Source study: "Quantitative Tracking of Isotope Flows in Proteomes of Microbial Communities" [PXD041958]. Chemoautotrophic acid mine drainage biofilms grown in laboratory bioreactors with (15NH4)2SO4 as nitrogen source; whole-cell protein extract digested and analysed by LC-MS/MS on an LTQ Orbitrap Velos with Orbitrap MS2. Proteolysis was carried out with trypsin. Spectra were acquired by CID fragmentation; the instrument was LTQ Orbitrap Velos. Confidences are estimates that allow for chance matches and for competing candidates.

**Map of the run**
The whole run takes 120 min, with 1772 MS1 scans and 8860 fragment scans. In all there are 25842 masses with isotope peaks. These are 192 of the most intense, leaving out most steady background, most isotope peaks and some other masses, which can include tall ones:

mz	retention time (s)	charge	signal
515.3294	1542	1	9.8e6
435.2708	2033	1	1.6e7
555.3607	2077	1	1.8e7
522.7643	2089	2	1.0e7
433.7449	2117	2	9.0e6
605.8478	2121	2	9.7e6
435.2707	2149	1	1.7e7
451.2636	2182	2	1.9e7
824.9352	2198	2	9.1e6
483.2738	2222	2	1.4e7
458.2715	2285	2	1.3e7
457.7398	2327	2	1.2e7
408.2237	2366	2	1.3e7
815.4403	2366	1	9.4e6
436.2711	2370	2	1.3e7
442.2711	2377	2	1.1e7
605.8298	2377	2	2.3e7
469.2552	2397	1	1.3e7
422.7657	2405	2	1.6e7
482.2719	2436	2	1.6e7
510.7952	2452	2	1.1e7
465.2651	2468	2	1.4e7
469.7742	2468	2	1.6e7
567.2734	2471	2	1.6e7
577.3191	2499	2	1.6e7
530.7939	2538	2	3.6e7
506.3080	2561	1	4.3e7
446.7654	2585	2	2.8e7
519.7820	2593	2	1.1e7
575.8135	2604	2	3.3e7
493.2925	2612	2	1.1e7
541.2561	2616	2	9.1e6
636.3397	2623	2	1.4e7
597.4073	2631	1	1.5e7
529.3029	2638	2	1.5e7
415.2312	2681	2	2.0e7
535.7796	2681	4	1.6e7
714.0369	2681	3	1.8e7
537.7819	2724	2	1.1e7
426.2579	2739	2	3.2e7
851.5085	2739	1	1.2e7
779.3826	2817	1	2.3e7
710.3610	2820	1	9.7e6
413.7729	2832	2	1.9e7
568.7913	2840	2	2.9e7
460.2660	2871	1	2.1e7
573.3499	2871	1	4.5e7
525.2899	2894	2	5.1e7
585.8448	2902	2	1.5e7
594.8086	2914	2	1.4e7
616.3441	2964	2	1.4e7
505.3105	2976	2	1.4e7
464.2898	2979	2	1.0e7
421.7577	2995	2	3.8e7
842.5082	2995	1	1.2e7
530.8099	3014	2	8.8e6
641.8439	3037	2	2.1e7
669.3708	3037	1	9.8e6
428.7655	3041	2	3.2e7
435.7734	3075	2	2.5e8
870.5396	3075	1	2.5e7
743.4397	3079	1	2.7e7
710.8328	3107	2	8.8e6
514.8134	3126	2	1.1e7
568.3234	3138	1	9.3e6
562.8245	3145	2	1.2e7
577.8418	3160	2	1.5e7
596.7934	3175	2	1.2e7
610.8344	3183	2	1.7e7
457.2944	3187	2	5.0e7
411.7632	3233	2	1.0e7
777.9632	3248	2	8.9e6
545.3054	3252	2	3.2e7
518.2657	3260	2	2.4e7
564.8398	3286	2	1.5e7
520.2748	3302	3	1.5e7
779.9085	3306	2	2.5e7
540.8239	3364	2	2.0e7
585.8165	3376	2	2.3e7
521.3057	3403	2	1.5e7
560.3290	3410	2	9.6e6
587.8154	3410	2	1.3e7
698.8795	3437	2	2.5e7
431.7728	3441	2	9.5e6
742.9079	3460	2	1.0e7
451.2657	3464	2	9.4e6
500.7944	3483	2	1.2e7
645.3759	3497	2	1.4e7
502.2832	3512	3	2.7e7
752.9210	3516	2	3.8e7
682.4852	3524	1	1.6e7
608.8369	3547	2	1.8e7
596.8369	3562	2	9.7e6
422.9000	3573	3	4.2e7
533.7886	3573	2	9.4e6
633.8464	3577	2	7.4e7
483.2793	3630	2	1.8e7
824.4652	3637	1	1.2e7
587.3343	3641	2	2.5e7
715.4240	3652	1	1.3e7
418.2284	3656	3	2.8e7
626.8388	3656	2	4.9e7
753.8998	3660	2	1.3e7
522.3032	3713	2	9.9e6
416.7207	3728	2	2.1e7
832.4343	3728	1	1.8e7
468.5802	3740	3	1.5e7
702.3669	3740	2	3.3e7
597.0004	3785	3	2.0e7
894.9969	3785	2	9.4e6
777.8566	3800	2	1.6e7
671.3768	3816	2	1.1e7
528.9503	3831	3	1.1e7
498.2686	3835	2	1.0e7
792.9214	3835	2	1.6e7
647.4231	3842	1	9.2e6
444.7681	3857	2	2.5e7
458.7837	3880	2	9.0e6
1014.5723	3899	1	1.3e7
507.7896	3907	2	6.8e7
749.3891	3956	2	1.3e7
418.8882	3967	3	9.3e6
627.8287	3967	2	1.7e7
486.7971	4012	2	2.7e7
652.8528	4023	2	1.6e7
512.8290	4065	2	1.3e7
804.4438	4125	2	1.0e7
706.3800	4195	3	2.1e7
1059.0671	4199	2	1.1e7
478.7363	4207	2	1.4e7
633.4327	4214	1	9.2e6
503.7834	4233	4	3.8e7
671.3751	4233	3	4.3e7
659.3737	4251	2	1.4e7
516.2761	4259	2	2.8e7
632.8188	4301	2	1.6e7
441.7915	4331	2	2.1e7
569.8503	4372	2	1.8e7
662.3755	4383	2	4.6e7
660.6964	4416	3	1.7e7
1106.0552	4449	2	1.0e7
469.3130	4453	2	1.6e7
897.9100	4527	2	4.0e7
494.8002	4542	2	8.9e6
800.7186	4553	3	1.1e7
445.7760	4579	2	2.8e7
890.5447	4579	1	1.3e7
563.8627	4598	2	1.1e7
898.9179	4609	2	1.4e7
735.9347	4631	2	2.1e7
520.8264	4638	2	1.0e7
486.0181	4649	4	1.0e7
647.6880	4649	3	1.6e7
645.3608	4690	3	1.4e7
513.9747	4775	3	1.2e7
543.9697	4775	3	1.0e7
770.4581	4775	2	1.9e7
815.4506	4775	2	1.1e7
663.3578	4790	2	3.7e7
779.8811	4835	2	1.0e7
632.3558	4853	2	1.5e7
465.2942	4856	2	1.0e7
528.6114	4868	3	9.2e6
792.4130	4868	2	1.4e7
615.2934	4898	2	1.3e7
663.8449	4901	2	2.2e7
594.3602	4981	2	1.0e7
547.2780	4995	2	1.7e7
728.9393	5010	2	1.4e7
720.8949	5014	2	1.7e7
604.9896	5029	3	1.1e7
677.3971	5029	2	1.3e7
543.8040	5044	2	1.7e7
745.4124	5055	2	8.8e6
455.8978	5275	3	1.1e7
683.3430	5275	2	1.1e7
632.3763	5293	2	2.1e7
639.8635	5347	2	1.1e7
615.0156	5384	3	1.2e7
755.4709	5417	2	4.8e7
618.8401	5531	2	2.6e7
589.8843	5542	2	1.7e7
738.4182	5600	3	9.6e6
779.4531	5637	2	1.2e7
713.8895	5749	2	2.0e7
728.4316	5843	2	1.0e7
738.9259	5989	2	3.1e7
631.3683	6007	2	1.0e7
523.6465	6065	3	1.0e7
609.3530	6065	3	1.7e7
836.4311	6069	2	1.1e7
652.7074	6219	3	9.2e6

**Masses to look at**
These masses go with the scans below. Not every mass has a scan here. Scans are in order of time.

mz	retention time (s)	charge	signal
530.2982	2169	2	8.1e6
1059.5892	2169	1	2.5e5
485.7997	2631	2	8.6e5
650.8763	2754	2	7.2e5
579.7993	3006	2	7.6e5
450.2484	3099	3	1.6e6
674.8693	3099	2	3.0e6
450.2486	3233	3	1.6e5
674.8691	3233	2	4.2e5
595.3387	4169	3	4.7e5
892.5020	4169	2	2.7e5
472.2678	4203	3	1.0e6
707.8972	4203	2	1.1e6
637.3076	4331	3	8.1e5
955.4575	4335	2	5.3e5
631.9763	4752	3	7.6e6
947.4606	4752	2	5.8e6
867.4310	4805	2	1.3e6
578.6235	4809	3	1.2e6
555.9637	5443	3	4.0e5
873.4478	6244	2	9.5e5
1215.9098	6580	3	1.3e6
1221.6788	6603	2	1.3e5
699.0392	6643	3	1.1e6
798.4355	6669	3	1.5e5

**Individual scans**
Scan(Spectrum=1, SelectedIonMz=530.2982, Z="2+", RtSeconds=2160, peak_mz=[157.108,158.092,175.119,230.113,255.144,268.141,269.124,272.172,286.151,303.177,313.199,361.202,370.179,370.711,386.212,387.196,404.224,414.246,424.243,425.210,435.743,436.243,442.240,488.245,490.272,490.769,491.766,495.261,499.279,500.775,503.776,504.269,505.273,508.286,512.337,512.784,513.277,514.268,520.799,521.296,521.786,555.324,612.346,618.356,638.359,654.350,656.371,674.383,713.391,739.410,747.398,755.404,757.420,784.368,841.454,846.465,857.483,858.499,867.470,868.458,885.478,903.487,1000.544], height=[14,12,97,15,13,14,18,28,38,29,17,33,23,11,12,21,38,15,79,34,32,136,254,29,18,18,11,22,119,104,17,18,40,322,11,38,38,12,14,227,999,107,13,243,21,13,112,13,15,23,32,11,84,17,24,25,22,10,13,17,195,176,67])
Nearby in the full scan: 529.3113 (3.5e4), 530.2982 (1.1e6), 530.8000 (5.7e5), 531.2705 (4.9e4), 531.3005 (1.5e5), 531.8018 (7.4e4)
Annotation: y_1 at 175.119, y_2 at 303.177, y_3 at 404.224, y_4 at 505.273, y_5 at 618.356, y_6 at 747.398, y_7 at 846.465, y_8 at 903.487, b_3 at 313.199, b_4 at 442.240, b_5 at 555.324, b_6 at 656.371, b_7 at 757.420, b_8 at 885.478, y_1-H2O at 157.108, y_1-NH3 at 158.092, y_2-NH3 at 286.151, y_3-H2O at 386.212, y_3-NH3 at 387.196, y_4-NH3 at 488.245, b_4-NH3 at 425.210, b_6-H2O at 638.359, b_7-H2O at 739.410, b_8-H2O at 867.470, b_8-NH3 at 868.458, a_4 at 414.246, a_8 at 857.483, precursor-H2O^2+ at 521.296, precursor-NH3^2+ at 521.786, internal-TQ at 230.113
Call: RGVEITTQR (confident)

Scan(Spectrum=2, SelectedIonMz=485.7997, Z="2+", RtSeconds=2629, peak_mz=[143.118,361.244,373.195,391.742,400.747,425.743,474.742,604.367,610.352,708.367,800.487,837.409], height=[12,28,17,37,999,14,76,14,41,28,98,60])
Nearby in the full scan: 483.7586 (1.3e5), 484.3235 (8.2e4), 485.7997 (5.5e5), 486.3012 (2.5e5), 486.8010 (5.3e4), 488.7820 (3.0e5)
Annotation: y_3 at 361.244, y_5 at 604.367, y_7 at 800.487, y_7^2+ at 400.747, b_6 at 610.352, y_7-H2O^2+ at 391.742, a_2 at 143.118
Call: GIPVKDTLK (probable)

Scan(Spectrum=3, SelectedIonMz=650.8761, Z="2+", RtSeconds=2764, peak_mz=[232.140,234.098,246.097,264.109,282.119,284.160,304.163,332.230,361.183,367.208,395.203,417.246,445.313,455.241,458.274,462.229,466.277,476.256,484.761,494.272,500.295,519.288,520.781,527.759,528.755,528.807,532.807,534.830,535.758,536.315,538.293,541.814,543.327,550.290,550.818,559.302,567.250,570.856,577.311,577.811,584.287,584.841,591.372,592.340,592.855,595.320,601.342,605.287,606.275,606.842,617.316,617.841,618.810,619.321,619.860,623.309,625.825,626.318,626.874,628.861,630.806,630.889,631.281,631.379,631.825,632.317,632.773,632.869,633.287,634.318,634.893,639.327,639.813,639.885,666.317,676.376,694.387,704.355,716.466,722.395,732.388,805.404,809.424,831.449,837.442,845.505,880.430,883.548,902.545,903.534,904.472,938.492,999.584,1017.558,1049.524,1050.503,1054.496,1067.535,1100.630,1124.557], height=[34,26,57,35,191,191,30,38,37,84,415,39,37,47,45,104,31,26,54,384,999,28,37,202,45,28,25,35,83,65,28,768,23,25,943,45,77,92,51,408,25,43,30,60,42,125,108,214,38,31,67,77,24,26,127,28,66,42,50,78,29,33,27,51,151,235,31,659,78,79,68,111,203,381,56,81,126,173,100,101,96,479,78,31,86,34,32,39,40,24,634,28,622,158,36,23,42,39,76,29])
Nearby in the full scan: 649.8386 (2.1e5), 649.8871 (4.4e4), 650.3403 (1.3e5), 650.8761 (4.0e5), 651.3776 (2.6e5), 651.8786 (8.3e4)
Annotation: y_3 at 332.230, y_4 at 445.313, y_7 at 716.466, y_8 at 845.505, y_10 at 999.584, y_10^2+ at 500.295, y_11 at 1100.630, y_11^2+ at 550.818, y_12^2+ at 601.342, y_11-H2O^2+ at 541.814, y_12-H2O^2+ at 592.340, b_3-H2O at 284.160
Call: VTTPGQ[Deamidated]ATVLGKK (confident)

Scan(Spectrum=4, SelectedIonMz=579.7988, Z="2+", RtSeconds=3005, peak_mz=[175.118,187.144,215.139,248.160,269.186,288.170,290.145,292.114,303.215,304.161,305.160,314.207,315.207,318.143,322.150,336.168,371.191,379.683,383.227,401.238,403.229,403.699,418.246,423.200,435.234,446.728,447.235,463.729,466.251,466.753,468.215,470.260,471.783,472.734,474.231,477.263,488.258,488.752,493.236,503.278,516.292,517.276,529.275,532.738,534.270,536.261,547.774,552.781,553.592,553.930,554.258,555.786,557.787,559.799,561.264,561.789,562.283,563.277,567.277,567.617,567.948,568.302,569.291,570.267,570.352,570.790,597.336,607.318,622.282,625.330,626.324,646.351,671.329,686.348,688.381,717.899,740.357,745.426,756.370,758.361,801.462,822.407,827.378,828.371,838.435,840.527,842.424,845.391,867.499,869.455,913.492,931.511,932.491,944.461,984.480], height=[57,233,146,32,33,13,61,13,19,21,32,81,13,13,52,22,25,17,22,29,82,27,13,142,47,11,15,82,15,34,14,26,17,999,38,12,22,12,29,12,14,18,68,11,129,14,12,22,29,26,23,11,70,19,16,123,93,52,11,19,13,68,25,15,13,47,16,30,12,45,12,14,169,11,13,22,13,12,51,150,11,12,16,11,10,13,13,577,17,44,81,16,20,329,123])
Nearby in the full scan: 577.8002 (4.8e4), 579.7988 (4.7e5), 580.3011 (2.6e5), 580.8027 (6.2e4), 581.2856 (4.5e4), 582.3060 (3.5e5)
Annotation: y_1 at 175.118, y_2 at 290.145, y_3 at 403.229, y_4 at 534.270, y_5 at 671.329, y_5^2+ at 336.168, y_6 at 758.361, y_6^2+ at 379.683, y_7 at 845.391, y_7^2+ at 423.200, y_8 at 944.461, y_8^2+ at 472.734, y_9^2+ at 529.275, b_2 at 215.139, b_3 at 314.207, b_4 at 401.238, b_6 at 625.330, b_7 at 756.370, b_8 at 869.455, b_8^2+ at 435.234, b_9 at 984.480, y_6-H2O at 740.357, y_7-H2O at 827.378, y_7-NH3 at 828.371, y_8-H2O^2+ at 463.729, b_4-H2O at 383.227, b_5-H2O at 470.260, b_6-H2O at 607.318, b_6-H2O^2+ at 304.161, a_2 at 187.144, a_6 at 597.336, precursor-H2O^2+ at 570.790
Call: TLVSSHMIDR (confident)

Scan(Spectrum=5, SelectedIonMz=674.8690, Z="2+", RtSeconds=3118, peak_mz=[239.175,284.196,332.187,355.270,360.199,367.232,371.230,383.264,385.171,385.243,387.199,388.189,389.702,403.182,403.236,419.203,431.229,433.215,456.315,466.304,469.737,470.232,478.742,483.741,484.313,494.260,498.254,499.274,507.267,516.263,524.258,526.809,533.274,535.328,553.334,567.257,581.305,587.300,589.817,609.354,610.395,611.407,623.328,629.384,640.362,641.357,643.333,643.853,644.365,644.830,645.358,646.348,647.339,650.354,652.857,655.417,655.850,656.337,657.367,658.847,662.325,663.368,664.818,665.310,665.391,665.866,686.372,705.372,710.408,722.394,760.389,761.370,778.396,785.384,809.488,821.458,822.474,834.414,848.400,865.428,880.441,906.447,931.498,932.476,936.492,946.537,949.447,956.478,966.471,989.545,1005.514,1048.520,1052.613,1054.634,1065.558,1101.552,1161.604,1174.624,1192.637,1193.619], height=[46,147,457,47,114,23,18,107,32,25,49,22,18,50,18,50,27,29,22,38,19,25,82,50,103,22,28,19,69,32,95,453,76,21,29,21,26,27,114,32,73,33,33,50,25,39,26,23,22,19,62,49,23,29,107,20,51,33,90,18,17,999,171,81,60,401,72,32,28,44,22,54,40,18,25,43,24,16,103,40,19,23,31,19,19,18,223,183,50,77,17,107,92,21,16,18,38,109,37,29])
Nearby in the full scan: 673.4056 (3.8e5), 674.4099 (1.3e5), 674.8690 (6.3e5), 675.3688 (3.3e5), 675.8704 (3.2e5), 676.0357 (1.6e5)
Annotation: y_4 at 360.199, y_6 at 663.368, y_6^2+ at 332.187, y_7 at 778.396, y_7^2+ at 389.702, y_8 at 865.428, y_8^2+ at 433.215, y_9 at 966.471, y_9^2+ at 483.741, y_10^2+ at 533.274, y_11^2+ at 589.817, b_3 at 284.196, b_4 at 383.264, b_5 at 484.313, b_7 at 686.372, b_9 at 989.545, b_12 at 1174.624, y_5-NH3 at 499.274, y_6-NH3 at 646.348, y_7-H2O at 760.389, y_7-NH3 at 761.370, y_8-NH3 at 848.400, y_9-NH3 at 949.447, y_10-NH3 at 1048.520, y_11-NH3 at 1161.604, y_11-NH3^2+ at 581.305, b_5-H2O at 466.304, b_6-H2O at 553.334, a_4 at 355.270, a_5 at 456.315, precursor-H2O^2+ at 665.866, internal-VTSD at 403.182, internal-DFR at 419.203
Call: AVIVTSDFRGGAR (confident)

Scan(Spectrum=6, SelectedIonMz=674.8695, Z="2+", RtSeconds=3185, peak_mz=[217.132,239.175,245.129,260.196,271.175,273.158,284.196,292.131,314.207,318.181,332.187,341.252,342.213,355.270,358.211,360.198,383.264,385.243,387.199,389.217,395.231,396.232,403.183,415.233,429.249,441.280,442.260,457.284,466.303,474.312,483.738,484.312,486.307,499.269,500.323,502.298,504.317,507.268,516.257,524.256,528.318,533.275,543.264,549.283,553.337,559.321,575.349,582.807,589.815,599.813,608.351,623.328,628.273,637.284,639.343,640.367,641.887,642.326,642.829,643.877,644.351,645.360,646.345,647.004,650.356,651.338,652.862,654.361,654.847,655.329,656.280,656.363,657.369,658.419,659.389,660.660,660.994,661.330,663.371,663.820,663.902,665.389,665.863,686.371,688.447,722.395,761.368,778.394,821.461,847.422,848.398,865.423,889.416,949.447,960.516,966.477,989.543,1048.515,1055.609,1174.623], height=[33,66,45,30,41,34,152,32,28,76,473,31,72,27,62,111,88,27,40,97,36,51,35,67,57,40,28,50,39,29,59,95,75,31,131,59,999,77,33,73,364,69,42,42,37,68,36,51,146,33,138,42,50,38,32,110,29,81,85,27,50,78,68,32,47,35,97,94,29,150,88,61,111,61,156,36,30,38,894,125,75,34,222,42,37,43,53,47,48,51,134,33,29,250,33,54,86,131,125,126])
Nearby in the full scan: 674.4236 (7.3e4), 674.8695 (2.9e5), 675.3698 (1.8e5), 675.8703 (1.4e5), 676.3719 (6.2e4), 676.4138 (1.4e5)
The same precursor as scan 5. Recurring here: scan 5's y_6, y_6^2+, y_7, y_8, y_9, y_9^2+, y_10^2+ and y_11^2+.
Annotation: y_4 at 360.198, y_6 at 663.371, y_6^2+ at 332.187, y_7 at 778.394, y_8 at 865.423, y_9 at 966.477, y_9^2+ at 483.738, y_10^2+ at 533.275, y_11^2+ at 589.815, y_12^2+ at 639.343, b_3 at 284.196, b_4 at 383.264, b_5 at 484.312, b_7 at 686.371, b_9 at 989.543, b_12 at 1174.623, y_5-NH3 at 499.269, y_6-NH3 at 646.345, y_7-NH3 at 761.368, y_8-H2O at 847.422, y_8-NH3 at 848.398, y_9-NH3 at 949.447, y_10-NH3 at 1048.515, b_5-H2O at 466.303, b_6-H2O at 553.337, a_4 at 355.270, precursor-H2O^2+ at 665.863, internal-IVT at 314.207, internal-VTSD at 403.183
Call: AVIVTSDFRGGAR (confident)

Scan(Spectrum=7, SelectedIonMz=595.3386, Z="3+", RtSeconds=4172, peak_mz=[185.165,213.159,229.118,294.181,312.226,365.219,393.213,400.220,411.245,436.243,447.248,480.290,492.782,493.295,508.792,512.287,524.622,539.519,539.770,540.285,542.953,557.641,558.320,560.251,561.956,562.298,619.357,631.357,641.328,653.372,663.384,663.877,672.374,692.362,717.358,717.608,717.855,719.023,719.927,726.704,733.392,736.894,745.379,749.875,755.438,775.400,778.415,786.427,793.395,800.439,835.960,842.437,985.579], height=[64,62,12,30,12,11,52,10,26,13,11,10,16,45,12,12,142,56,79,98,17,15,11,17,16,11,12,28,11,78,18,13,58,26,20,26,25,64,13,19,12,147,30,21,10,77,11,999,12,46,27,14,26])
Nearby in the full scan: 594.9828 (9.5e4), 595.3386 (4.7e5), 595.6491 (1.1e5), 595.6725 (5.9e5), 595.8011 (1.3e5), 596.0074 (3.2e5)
Annotation: y_9^2+ at 508.792, y_10^2+ at 558.320, y_12^2+ at 672.374, y_13^2+ at 736.894, y_14^2+ at 786.427, y_14^3+ at 524.622, y_15^2+ at 835.960, y_15^3+ at 557.641, b_2 at 213.159, b_3 at 312.226, y_7-NH3^2+ at 400.220, a_2 at 185.165, internal-VE at 229.118
Call: LVVENNVLSLSGERVR (probable)

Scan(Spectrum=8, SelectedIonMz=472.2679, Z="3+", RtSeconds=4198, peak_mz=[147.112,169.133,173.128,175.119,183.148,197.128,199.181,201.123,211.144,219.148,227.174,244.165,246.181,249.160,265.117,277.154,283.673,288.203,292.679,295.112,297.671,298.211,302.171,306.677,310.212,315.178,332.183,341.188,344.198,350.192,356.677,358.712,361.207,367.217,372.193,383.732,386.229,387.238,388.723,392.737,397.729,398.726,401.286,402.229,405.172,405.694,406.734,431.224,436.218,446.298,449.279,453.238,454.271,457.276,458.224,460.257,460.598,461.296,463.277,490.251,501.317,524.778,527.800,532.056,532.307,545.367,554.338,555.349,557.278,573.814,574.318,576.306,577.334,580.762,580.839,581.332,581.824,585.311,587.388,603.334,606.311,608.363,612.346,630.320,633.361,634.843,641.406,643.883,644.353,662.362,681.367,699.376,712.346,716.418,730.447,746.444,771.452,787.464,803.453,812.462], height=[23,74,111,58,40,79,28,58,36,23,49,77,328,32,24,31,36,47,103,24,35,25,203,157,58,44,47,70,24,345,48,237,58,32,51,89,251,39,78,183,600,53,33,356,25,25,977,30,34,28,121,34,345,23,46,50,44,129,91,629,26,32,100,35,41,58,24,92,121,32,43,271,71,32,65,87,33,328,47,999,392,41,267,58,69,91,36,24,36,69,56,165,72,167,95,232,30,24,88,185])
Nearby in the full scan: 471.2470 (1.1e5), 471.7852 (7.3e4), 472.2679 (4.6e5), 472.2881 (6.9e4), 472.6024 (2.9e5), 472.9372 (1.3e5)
Annotation: y_1 at 147.112, y_2 at 246.181, y_3 at 361.207, y_4 at 490.251, y_5 at 603.334, y_5^2+ at 302.171, y_6 at 716.418, y_6^2+ at 358.712, y_7 at 803.453, y_7^2+ at 402.229, b_3 at 315.178, b_6 at 612.346, b_6^2+ at 306.677, b_7 at 699.376, b_7^2+ at 350.192, b_8 at 812.462, b_8^2+ at 406.734, b_9^2+ at 463.277, b_10^2+ at 527.800, b_11^2+ at 585.311, b_12^2+ at 634.843, b_6-H2O^2+ at 297.671, b_7-H2O at 681.367, b_7-H2O^2+ at 341.188, b_8-H2O^2+ at 397.729, b_9-H2O^2+ at 454.271, b_11-H2O^2+ at 576.306, internal-SL-CO at 173.128, internal-LL-CO at 199.181, internal-SL at 201.123, internal-LL at 227.174
Call: TGRPSLSLLEN[Deamidated]VK (confident)

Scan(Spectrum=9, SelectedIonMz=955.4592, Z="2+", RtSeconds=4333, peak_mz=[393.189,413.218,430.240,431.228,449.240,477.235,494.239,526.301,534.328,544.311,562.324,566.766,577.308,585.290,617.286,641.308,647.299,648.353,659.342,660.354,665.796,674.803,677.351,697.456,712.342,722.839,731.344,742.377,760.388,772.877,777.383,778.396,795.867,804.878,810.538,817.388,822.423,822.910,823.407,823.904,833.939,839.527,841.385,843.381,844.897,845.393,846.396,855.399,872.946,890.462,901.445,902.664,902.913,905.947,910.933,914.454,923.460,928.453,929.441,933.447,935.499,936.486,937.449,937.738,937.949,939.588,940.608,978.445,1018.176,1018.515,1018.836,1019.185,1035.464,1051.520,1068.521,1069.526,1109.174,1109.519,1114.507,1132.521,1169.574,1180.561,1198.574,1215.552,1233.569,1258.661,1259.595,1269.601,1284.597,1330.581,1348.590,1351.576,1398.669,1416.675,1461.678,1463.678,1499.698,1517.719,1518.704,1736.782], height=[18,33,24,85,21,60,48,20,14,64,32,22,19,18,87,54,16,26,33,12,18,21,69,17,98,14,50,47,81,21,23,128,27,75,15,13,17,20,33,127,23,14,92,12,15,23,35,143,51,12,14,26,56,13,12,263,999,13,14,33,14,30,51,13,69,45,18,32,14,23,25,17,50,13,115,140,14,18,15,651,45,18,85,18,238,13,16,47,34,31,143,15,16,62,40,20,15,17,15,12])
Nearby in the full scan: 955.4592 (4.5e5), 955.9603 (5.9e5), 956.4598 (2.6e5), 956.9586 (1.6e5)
Annotation: y_3 at 393.189, y_4 at 494.239, y_5 at 641.308, y_6 at 712.342, y_7 at 841.385, y_8 at 978.445, y_9 at 1035.464, y_10 at 1132.521, y_10^2+ at 566.766, y_11 at 1233.569, y_11^2+ at 617.286, y_12 at 1348.590, y_12^2+ at 674.803, y_13 at 1461.678, y_13^2+ at 731.344, y_14^2+ at 804.878, y_15^2+ at 855.399, b_4 at 449.240, b_5 at 562.324, b_6 at 677.351, b_7 at 778.396, b_10 at 1069.526, b_11 at 1198.574, b_12 at 1269.601, b_13 at 1416.675, b_14 at 1517.719, y_4-CH4SO at 430.240, y_5-CH4SO at 577.308, y_10-CH4SO at 1068.521, y_10-H2O at 1114.507, y_11-CH4SO at 1169.574, y_11-H2O at 1215.552, y_11-CH4SO^2+ at 585.290, y_12-CH4SO at 1284.597, y_12-H2O at 1330.581, y_12-H2O^2+ at 665.796, y_13-NH3^2+ at 722.839, y_14-CH4SO^2+ at 772.877, y_14-H2O^2+ at 795.867, y_15-CH4SO^2+ at 823.407, y_15-H2O^2+ at 846.396, b_4-H2O at 431.228, b_5-H2O at 544.311, b_6-H2O at 659.342, b_7-H2O at 760.388, b_9-H2O at 914.454, b_10-H2O at 1051.520, b_11-H2O at 1180.561, b_13-H2O at 1398.669, b_14-H2O at 1499.698, a_5 at 534.328, precursor-CH4SO^2+ at 923.460, internal-TFLD at 477.235
Call: SITFLDTPGHEAFTAM[Oxidation]R (confident)

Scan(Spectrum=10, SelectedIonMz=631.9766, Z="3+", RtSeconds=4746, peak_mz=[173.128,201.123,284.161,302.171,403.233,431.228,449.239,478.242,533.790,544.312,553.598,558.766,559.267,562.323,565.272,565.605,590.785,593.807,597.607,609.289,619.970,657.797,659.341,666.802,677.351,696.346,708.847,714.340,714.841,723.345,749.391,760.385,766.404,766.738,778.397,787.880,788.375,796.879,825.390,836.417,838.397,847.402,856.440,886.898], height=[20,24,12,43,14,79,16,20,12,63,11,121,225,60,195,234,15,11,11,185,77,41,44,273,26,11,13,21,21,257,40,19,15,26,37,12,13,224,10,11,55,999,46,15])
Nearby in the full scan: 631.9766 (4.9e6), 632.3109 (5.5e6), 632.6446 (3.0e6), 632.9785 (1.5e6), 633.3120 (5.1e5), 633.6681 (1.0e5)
Relative to scan 9, this peptide measures about 16.00 Da lighter. The peaks in common include that scan's b_4, b_5, b_6 and b_7. Moved by the same mass, divided by the ion's charge: that scan's y_4 to 478.242, y_6 to 696.346, y_7 to 825.390, y_10^2+ to 558.766, y_11^2+ to 609.289.
Annotation: y_4 at 478.242, y_6 at 696.346, y_7 at 825.390, y_10^2+ at 558.766, y_11^2+ at 609.289, y_12^2+ at 666.802, y_13^2+ at 723.345, y_14^2+ at 796.879, y_15^2+ at 847.402, y_15^3+ at 565.272, b_2 at 201.123, b_3 at 302.171, b_4 at 449.239, b_5 at 562.323, b_6 at 677.351, b_7 at 778.397, b_13^2+ at 708.847, y_12-H2O^2+ at 657.797, y_13-H2O^2+ at 714.340, y_14-H2O^2+ at 787.880, y_15-H2O^2+ at 838.397, b_3-H2O at 284.161, b_4-H2O at 431.228, b_5-H2O at 544.312, b_6-H2O at 659.341, b_7-H2O at 760.385, b_11-H2O^2+ at 590.785, a_2 at 173.128, y_15^3+ 13C at 565.605, y_13-H2O^2+ 13C at 714.841, y_14-H2O^2+ 13C at 788.375
Call: SITFLDTPGHEAFTAMR (confident)

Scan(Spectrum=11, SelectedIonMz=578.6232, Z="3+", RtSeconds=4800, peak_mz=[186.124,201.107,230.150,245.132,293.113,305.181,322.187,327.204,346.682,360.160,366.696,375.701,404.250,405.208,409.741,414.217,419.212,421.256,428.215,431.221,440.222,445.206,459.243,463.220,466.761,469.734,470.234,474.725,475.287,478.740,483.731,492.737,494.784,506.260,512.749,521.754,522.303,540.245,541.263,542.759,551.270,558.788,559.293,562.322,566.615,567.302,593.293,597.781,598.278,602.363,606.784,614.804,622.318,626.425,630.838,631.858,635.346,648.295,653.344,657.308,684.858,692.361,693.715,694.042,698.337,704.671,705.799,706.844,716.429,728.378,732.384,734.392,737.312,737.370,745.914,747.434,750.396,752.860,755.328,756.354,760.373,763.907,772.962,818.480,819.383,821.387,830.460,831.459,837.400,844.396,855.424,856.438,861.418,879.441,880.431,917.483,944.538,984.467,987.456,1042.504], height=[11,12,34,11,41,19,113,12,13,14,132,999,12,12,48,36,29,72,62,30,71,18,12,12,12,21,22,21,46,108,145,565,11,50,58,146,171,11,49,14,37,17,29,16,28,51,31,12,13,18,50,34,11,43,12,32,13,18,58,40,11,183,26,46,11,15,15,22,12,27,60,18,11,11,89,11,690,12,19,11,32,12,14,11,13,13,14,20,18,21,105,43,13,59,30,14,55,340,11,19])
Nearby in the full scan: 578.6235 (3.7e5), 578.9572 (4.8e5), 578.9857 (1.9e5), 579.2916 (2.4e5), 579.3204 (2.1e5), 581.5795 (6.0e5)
Annotation: y_2 at 322.187, y_3 at 421.256, y_4 at 522.303, y_5 at 653.344, y_6 at 750.396, y_6^2+ at 375.701, y_7 at 879.441, y_7^2+ at 440.222, y_8 at 1042.504, y_8^2+ at 521.754, y_10^2+ at 614.804, y_12^2+ at 752.860, b_2 at 230.150, b_4 at 506.260, b_5 at 593.293, b_6 at 692.361, b_6^2+ at 346.682, b_7 at 855.424, b_7^2+ at 428.215, b_8 at 984.467, b_8^2+ at 492.737, b_9^2+ at 541.263, b_10^2+ at 606.784, b_11^2+ at 657.308, b_12^2+ at 706.844, y_6-H2O at 732.384, y_6-H2O^2+ at 366.696, y_7-H2O^2+ at 431.221, y_8-H2O^2+ at 512.749, b_7-H2O^2+ at 419.212, b_8-H2O^2+ at 483.731, b_10-H2O^2+ at 597.781, internal-YQ[Deamidated] at 293.113, internal-EFSV at 463.220, b_10-H2O^2+ 13C at 598.278
Call: TKEFSVYQ[Deamidated]PMTVFR (confident)

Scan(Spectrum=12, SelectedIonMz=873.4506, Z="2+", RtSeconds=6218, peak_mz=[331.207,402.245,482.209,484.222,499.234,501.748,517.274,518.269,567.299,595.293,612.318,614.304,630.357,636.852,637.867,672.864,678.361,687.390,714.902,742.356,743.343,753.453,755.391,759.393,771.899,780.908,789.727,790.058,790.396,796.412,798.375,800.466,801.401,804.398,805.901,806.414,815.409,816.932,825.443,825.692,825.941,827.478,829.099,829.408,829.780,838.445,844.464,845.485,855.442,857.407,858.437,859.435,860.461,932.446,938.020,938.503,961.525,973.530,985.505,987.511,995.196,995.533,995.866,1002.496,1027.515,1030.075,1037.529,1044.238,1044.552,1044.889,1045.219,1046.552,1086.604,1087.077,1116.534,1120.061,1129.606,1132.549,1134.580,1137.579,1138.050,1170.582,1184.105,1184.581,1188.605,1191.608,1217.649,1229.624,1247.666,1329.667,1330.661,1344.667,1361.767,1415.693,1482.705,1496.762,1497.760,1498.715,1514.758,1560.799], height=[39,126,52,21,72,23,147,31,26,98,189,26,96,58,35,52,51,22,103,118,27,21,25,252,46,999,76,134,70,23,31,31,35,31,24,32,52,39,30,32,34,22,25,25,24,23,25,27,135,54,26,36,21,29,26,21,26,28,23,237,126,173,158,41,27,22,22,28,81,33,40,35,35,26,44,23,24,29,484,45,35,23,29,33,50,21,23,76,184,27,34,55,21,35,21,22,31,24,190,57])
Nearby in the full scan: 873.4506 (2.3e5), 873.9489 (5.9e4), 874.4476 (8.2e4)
Annotation: y_3 at 331.207, y_4 at 402.245, y_5 at 517.274, y_6 at 630.357, y_10 at 1134.580, y_11 at 1247.666, y_14 at 1560.799, y_14^2+ at 780.908, b_5 at 499.234, b_6 at 612.318, b_7 at 759.393, b_10 at 1116.534, b_11 at 1229.624, b_13 at 1415.693, b_14 at 1514.758, y_8-NH3 at 857.407, y_14-H2O^2+ at 771.899, b_5-NH3 at 482.209, b_6-NH3 at 595.293, b_7-NH3 at 742.356, b_8-NH3 at 855.442, b_14-H2O at 1496.762, internal-PCIIFI at 687.390, b_14-H2O 13C at 1497.760
Call: NAPCIIFIDEIDAVGR (confident)

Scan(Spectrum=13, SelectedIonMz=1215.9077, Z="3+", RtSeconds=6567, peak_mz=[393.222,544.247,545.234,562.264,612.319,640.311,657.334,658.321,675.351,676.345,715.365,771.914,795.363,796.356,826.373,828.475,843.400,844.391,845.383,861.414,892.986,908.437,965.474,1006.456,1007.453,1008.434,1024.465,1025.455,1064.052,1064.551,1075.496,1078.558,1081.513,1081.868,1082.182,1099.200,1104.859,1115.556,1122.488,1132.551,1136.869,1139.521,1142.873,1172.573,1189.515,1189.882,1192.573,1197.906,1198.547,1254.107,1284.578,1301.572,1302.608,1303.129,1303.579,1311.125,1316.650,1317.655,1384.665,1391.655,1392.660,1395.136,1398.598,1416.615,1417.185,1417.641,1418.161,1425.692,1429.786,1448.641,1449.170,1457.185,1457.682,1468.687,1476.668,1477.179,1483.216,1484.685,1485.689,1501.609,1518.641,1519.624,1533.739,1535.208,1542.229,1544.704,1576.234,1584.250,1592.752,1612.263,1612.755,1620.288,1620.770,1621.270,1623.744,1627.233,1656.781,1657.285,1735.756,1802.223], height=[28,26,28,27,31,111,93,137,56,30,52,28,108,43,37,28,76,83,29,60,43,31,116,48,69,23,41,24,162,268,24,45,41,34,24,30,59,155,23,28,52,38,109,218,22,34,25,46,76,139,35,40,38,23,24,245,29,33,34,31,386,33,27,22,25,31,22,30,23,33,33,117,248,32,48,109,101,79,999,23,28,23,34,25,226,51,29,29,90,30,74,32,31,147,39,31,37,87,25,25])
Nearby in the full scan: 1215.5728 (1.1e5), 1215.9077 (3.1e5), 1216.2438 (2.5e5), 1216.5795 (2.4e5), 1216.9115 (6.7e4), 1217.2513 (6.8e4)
Annotation: y_3 at 393.222, y_7 at 795.363, y_8 at 908.437, y_9 at 965.474, y_10 at 1078.558, y_12 at 1316.650, y_13^2+ at 715.365, y_14^2+ at 771.914, y_15^2+ at 828.475, y_19^2+ at 1064.052, y_20^2+ at 1115.556, y_21^2+ at 1172.573, y_22^2+ at 1254.107, y_23^2+ at 1311.125, y_24^2+ at 1392.660, y_25^2+ at 1457.185, y_26^2+ at 1485.689, y_27^2+ at 1542.229, y_28^2+ at 1592.752, y_29^2+ at 1621.270, y_30^2+ at 1656.781, y_30^3+ at 1104.859, y_31^3+ at 1142.873, b_6 at 562.264, b_7 at 675.351, b_9 at 861.414, b_10 at 1024.465, b_12 at 1301.572, b_14 at 1518.641, b_26^2+ at 1425.692, y_23-NH3^2+ at 1302.608, y_25-NH3^2+ at 1448.641, y_26-H2O^2+ at 1476.668, y_26-NH3^2+ at 1477.179, y_27-NH3^2+ at 1533.739, y_28-NH3^2+ at 1584.250, y_29-H2O^2+ at 1612.263, y_29-NH3^2+ at 1612.755, b_6-H2O at 544.247, b_6-NH3 at 545.234, b_7-H2O at 657.334, b_7-NH3 at 658.321, b_9-H2O at 843.400, b_9-NH3 at 844.391, b_10-H2O at 1006.456, b_10-NH3 at 1007.453, b_12-NH3 at 1284.578, b_13-NH3 at 1398.598, b_14-NH3 at 1501.609, b_26-NH3^2+ at 1417.185, y_19^2+ 13C at 1064.551, y_12 13C at 1317.655, y_25^2+ 13C at 1457.682, y_30^2+ 13C at 1657.285
Call: AFNAGTLGEYNYNCPMDQLLLTHLGISAEDFAR as its M+1 isotope (confident)

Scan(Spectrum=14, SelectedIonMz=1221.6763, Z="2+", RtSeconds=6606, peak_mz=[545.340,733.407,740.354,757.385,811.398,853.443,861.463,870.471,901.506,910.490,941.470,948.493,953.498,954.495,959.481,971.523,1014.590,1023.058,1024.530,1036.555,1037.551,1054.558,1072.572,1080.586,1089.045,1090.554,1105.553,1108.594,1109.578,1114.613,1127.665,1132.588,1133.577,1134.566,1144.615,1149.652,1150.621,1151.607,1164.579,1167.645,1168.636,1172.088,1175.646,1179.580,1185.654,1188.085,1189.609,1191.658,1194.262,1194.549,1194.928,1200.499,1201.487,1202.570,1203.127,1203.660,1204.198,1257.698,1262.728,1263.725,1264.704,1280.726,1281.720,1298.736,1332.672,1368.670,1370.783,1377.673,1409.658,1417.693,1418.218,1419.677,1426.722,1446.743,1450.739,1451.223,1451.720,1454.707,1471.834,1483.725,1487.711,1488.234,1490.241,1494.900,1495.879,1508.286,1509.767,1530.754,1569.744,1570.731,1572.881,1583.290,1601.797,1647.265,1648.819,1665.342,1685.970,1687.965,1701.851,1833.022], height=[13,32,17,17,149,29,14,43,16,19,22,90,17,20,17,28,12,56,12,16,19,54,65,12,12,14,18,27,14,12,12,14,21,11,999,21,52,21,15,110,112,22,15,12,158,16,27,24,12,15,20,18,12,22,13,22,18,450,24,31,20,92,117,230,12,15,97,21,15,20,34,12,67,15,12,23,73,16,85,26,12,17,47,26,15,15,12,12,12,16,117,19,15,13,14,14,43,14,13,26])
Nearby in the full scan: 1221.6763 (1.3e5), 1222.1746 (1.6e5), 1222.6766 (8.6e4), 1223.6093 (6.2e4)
Annotation: y_5 at 545.340, y_7 at 733.407, y_8 at 861.463, y_9 at 948.493, y_11 at 1144.615, y_12 at 1257.698, y_13 at 1370.783, y_14 at 1471.834, y_15 at 1572.881, y_16 at 1685.970, y_17 at 1833.022, y_19^2+ at 1023.058, y_21^2+ at 1108.594, b_7 at 757.385, b_8 at 870.471, b_9 at 971.523, b_10 at 1072.572, b_11 at 1185.654, b_12 at 1298.736, b_7-NH3 at 740.354, b_8-NH3 at 853.443, b_9-NH3 at 954.495, b_10-H2O at 1054.558, b_11-H2O at 1167.645, b_11-NH3 at 1168.636, b_12-H2O at 1280.726, b_12-NH3 at 1281.720
Call: ILGNPN[Deamidated]FLTTIIPVSQGMLVASR (probable); else ILGN[Deamidated]PNFLTTIIPVSQGMLVASR (unlikely)
These differ only in where the modification sits.

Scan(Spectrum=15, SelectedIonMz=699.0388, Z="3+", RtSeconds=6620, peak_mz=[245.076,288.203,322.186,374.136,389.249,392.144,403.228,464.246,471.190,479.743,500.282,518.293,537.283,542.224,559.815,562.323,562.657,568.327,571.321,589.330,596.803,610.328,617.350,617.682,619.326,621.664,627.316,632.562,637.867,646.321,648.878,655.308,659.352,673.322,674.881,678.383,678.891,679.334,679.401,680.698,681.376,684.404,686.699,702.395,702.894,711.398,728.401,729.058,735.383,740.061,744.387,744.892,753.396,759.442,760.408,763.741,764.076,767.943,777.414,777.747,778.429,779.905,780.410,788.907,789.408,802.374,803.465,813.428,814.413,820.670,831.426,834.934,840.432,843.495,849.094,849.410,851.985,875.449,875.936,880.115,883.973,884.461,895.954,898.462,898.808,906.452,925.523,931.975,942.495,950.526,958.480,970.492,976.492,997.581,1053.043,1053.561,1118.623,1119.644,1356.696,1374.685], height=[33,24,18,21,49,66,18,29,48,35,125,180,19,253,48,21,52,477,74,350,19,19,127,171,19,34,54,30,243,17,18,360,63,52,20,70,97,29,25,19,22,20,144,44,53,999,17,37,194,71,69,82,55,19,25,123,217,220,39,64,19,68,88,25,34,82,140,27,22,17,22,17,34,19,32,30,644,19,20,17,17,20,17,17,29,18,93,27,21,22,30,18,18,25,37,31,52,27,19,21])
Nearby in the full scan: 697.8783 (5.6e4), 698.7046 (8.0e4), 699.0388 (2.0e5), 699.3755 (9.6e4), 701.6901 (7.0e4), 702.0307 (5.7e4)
Annotation: y_2 at 288.203, y_3 at 389.249, y_4 at 518.293, y_5 at 589.330, y_7 at 803.465, y_8 at 950.526, y_10 at 1118.623, y_10^2+ at 559.815, y_11^2+ at 637.867, y_12^2+ at 711.398, y_13^2+ at 767.943, y_15^2+ at 851.985, y_15^3+ at 568.327, y_16^2+ at 925.523, y_16^3+ at 617.350, b_2 at 245.076, b_3 at 392.144, b_6 at 673.322, b_8 at 976.492, b_9^2+ at 537.283, b_11^2+ at 646.321, b_13^2+ at 753.396, b_14^2+ at 788.907, y_4-H2O at 500.282, y_5-H2O at 571.321, y_6-H2O at 684.404, y_12-H2O^2+ at 702.395, y_12-NH3^2+ at 702.894, y_13-NH3^2+ at 759.442, b_3-H2O at 374.136, b_4-H2O at 471.190, b_5-H2O at 542.224, b_6-H2O at 655.308, b_7-H2O at 802.374, b_8-H2O at 958.480, b_8-H2O^2+ at 479.743, b_12-H2O at 1374.685, b_13-H2O^2+ at 744.387, b_13-NH3^2+ at 744.892, b_14-H2O^2+ at 779.905, b_14-NH3^2+ at 780.410, y_16^3+ 13C at 617.682, b_14^2+ 13C at 789.408
Call: EDFPAIFRPAFTLAQ[Deamidated]TLR as its M+1 isotope (probable)

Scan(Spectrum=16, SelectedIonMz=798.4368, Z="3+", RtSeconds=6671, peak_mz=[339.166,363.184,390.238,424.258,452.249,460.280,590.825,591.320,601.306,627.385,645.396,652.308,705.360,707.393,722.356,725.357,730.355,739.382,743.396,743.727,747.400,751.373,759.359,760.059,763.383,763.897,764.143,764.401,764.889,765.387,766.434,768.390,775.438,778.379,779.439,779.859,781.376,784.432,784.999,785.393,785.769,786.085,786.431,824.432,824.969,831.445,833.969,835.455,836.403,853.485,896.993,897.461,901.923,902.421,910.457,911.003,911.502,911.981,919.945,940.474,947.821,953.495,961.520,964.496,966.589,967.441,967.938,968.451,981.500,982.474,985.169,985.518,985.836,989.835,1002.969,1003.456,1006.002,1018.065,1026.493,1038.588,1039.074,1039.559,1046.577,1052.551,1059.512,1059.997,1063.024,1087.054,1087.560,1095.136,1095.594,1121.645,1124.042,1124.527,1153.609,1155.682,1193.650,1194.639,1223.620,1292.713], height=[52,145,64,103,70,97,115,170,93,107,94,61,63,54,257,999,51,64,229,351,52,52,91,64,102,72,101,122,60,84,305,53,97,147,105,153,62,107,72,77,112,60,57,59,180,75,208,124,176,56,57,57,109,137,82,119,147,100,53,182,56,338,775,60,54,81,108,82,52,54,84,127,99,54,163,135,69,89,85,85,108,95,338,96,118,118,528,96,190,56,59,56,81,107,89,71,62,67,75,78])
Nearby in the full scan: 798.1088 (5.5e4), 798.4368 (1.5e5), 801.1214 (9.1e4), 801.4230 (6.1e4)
Annotation: y_7 at 725.357, y_7^2+ at 363.184, y_8 at 824.432, y_11^2+ at 590.825, y_14^2+ at 747.400, y_16^2+ at 853.485, y_17^2+ at 911.003, y_18^2+ at 961.520, y_19^2+ at 1018.065, y_20^2+ at 1046.577, b_8 at 785.393, b_15^2+ at 784.432, b_16^2+ at 833.969, b_4-H2O at 339.166, b_5-H2O at 452.249, b_12-H2O at 1193.650, b_13-H2O at 1292.713, b_15-H2O^2+ at 775.438, b_16-H2O^2+ at 824.969, y_17^2+ 13C at 911.502
Call: EGIGITDVLEAIVTRVPPPSGDR as its M+2 isotope (probable)

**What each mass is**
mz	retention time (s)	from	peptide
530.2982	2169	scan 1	RGVEITTQR
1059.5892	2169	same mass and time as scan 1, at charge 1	RGVEITTQR
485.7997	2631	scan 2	GIPVKDTLK
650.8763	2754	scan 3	VTTPGQ[Deamidated]ATVLGKK
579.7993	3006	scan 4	TLVSSHMIDR
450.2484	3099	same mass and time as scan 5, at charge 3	AVIVTSDFRGGAR
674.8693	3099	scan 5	AVIVTSDFRGGAR
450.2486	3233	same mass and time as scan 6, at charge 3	AVIVTSDFRGGAR
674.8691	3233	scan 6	AVIVTSDFRGGAR
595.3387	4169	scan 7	LVVENNVLSLSGERVR
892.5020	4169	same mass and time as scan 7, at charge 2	LVVENNVLSLSGERVR
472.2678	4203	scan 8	TGRPSLSLLEN[Deamidated]VK
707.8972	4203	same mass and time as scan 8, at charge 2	TGRPSLSLLEN[Deamidated]VK
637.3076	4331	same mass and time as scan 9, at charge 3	SITFLDTPGHEAFTAM[Oxidation]R
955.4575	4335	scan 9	SITFLDTPGHEAFTAM[Oxidation]R
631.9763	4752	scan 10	SITFLDTPGHEAFTAMR
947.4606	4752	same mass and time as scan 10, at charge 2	SITFLDTPGHEAFTAMR
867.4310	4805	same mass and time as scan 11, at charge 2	TKEFSVYQ[Deamidated]PMTVFR
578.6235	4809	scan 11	TKEFSVYQ[Deamidated]PMTVFR
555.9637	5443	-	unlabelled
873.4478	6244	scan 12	NAPCIIFIDEIDAVGR
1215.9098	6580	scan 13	AFNAGTLGEYNYNCPMDQLLLTHLGISAEDFAR as its M+1 isotope
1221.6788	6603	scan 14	ILGNPN[Deamidated]FLTTIIPVSQGMLVASR (site uncertain)
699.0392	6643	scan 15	EDFPAIFRPAFTLAQ[Deamidated]TLR as its M+1 isotope
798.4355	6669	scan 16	EGIGITDVLEAIVTRVPPPSGDR as its M+2 isotope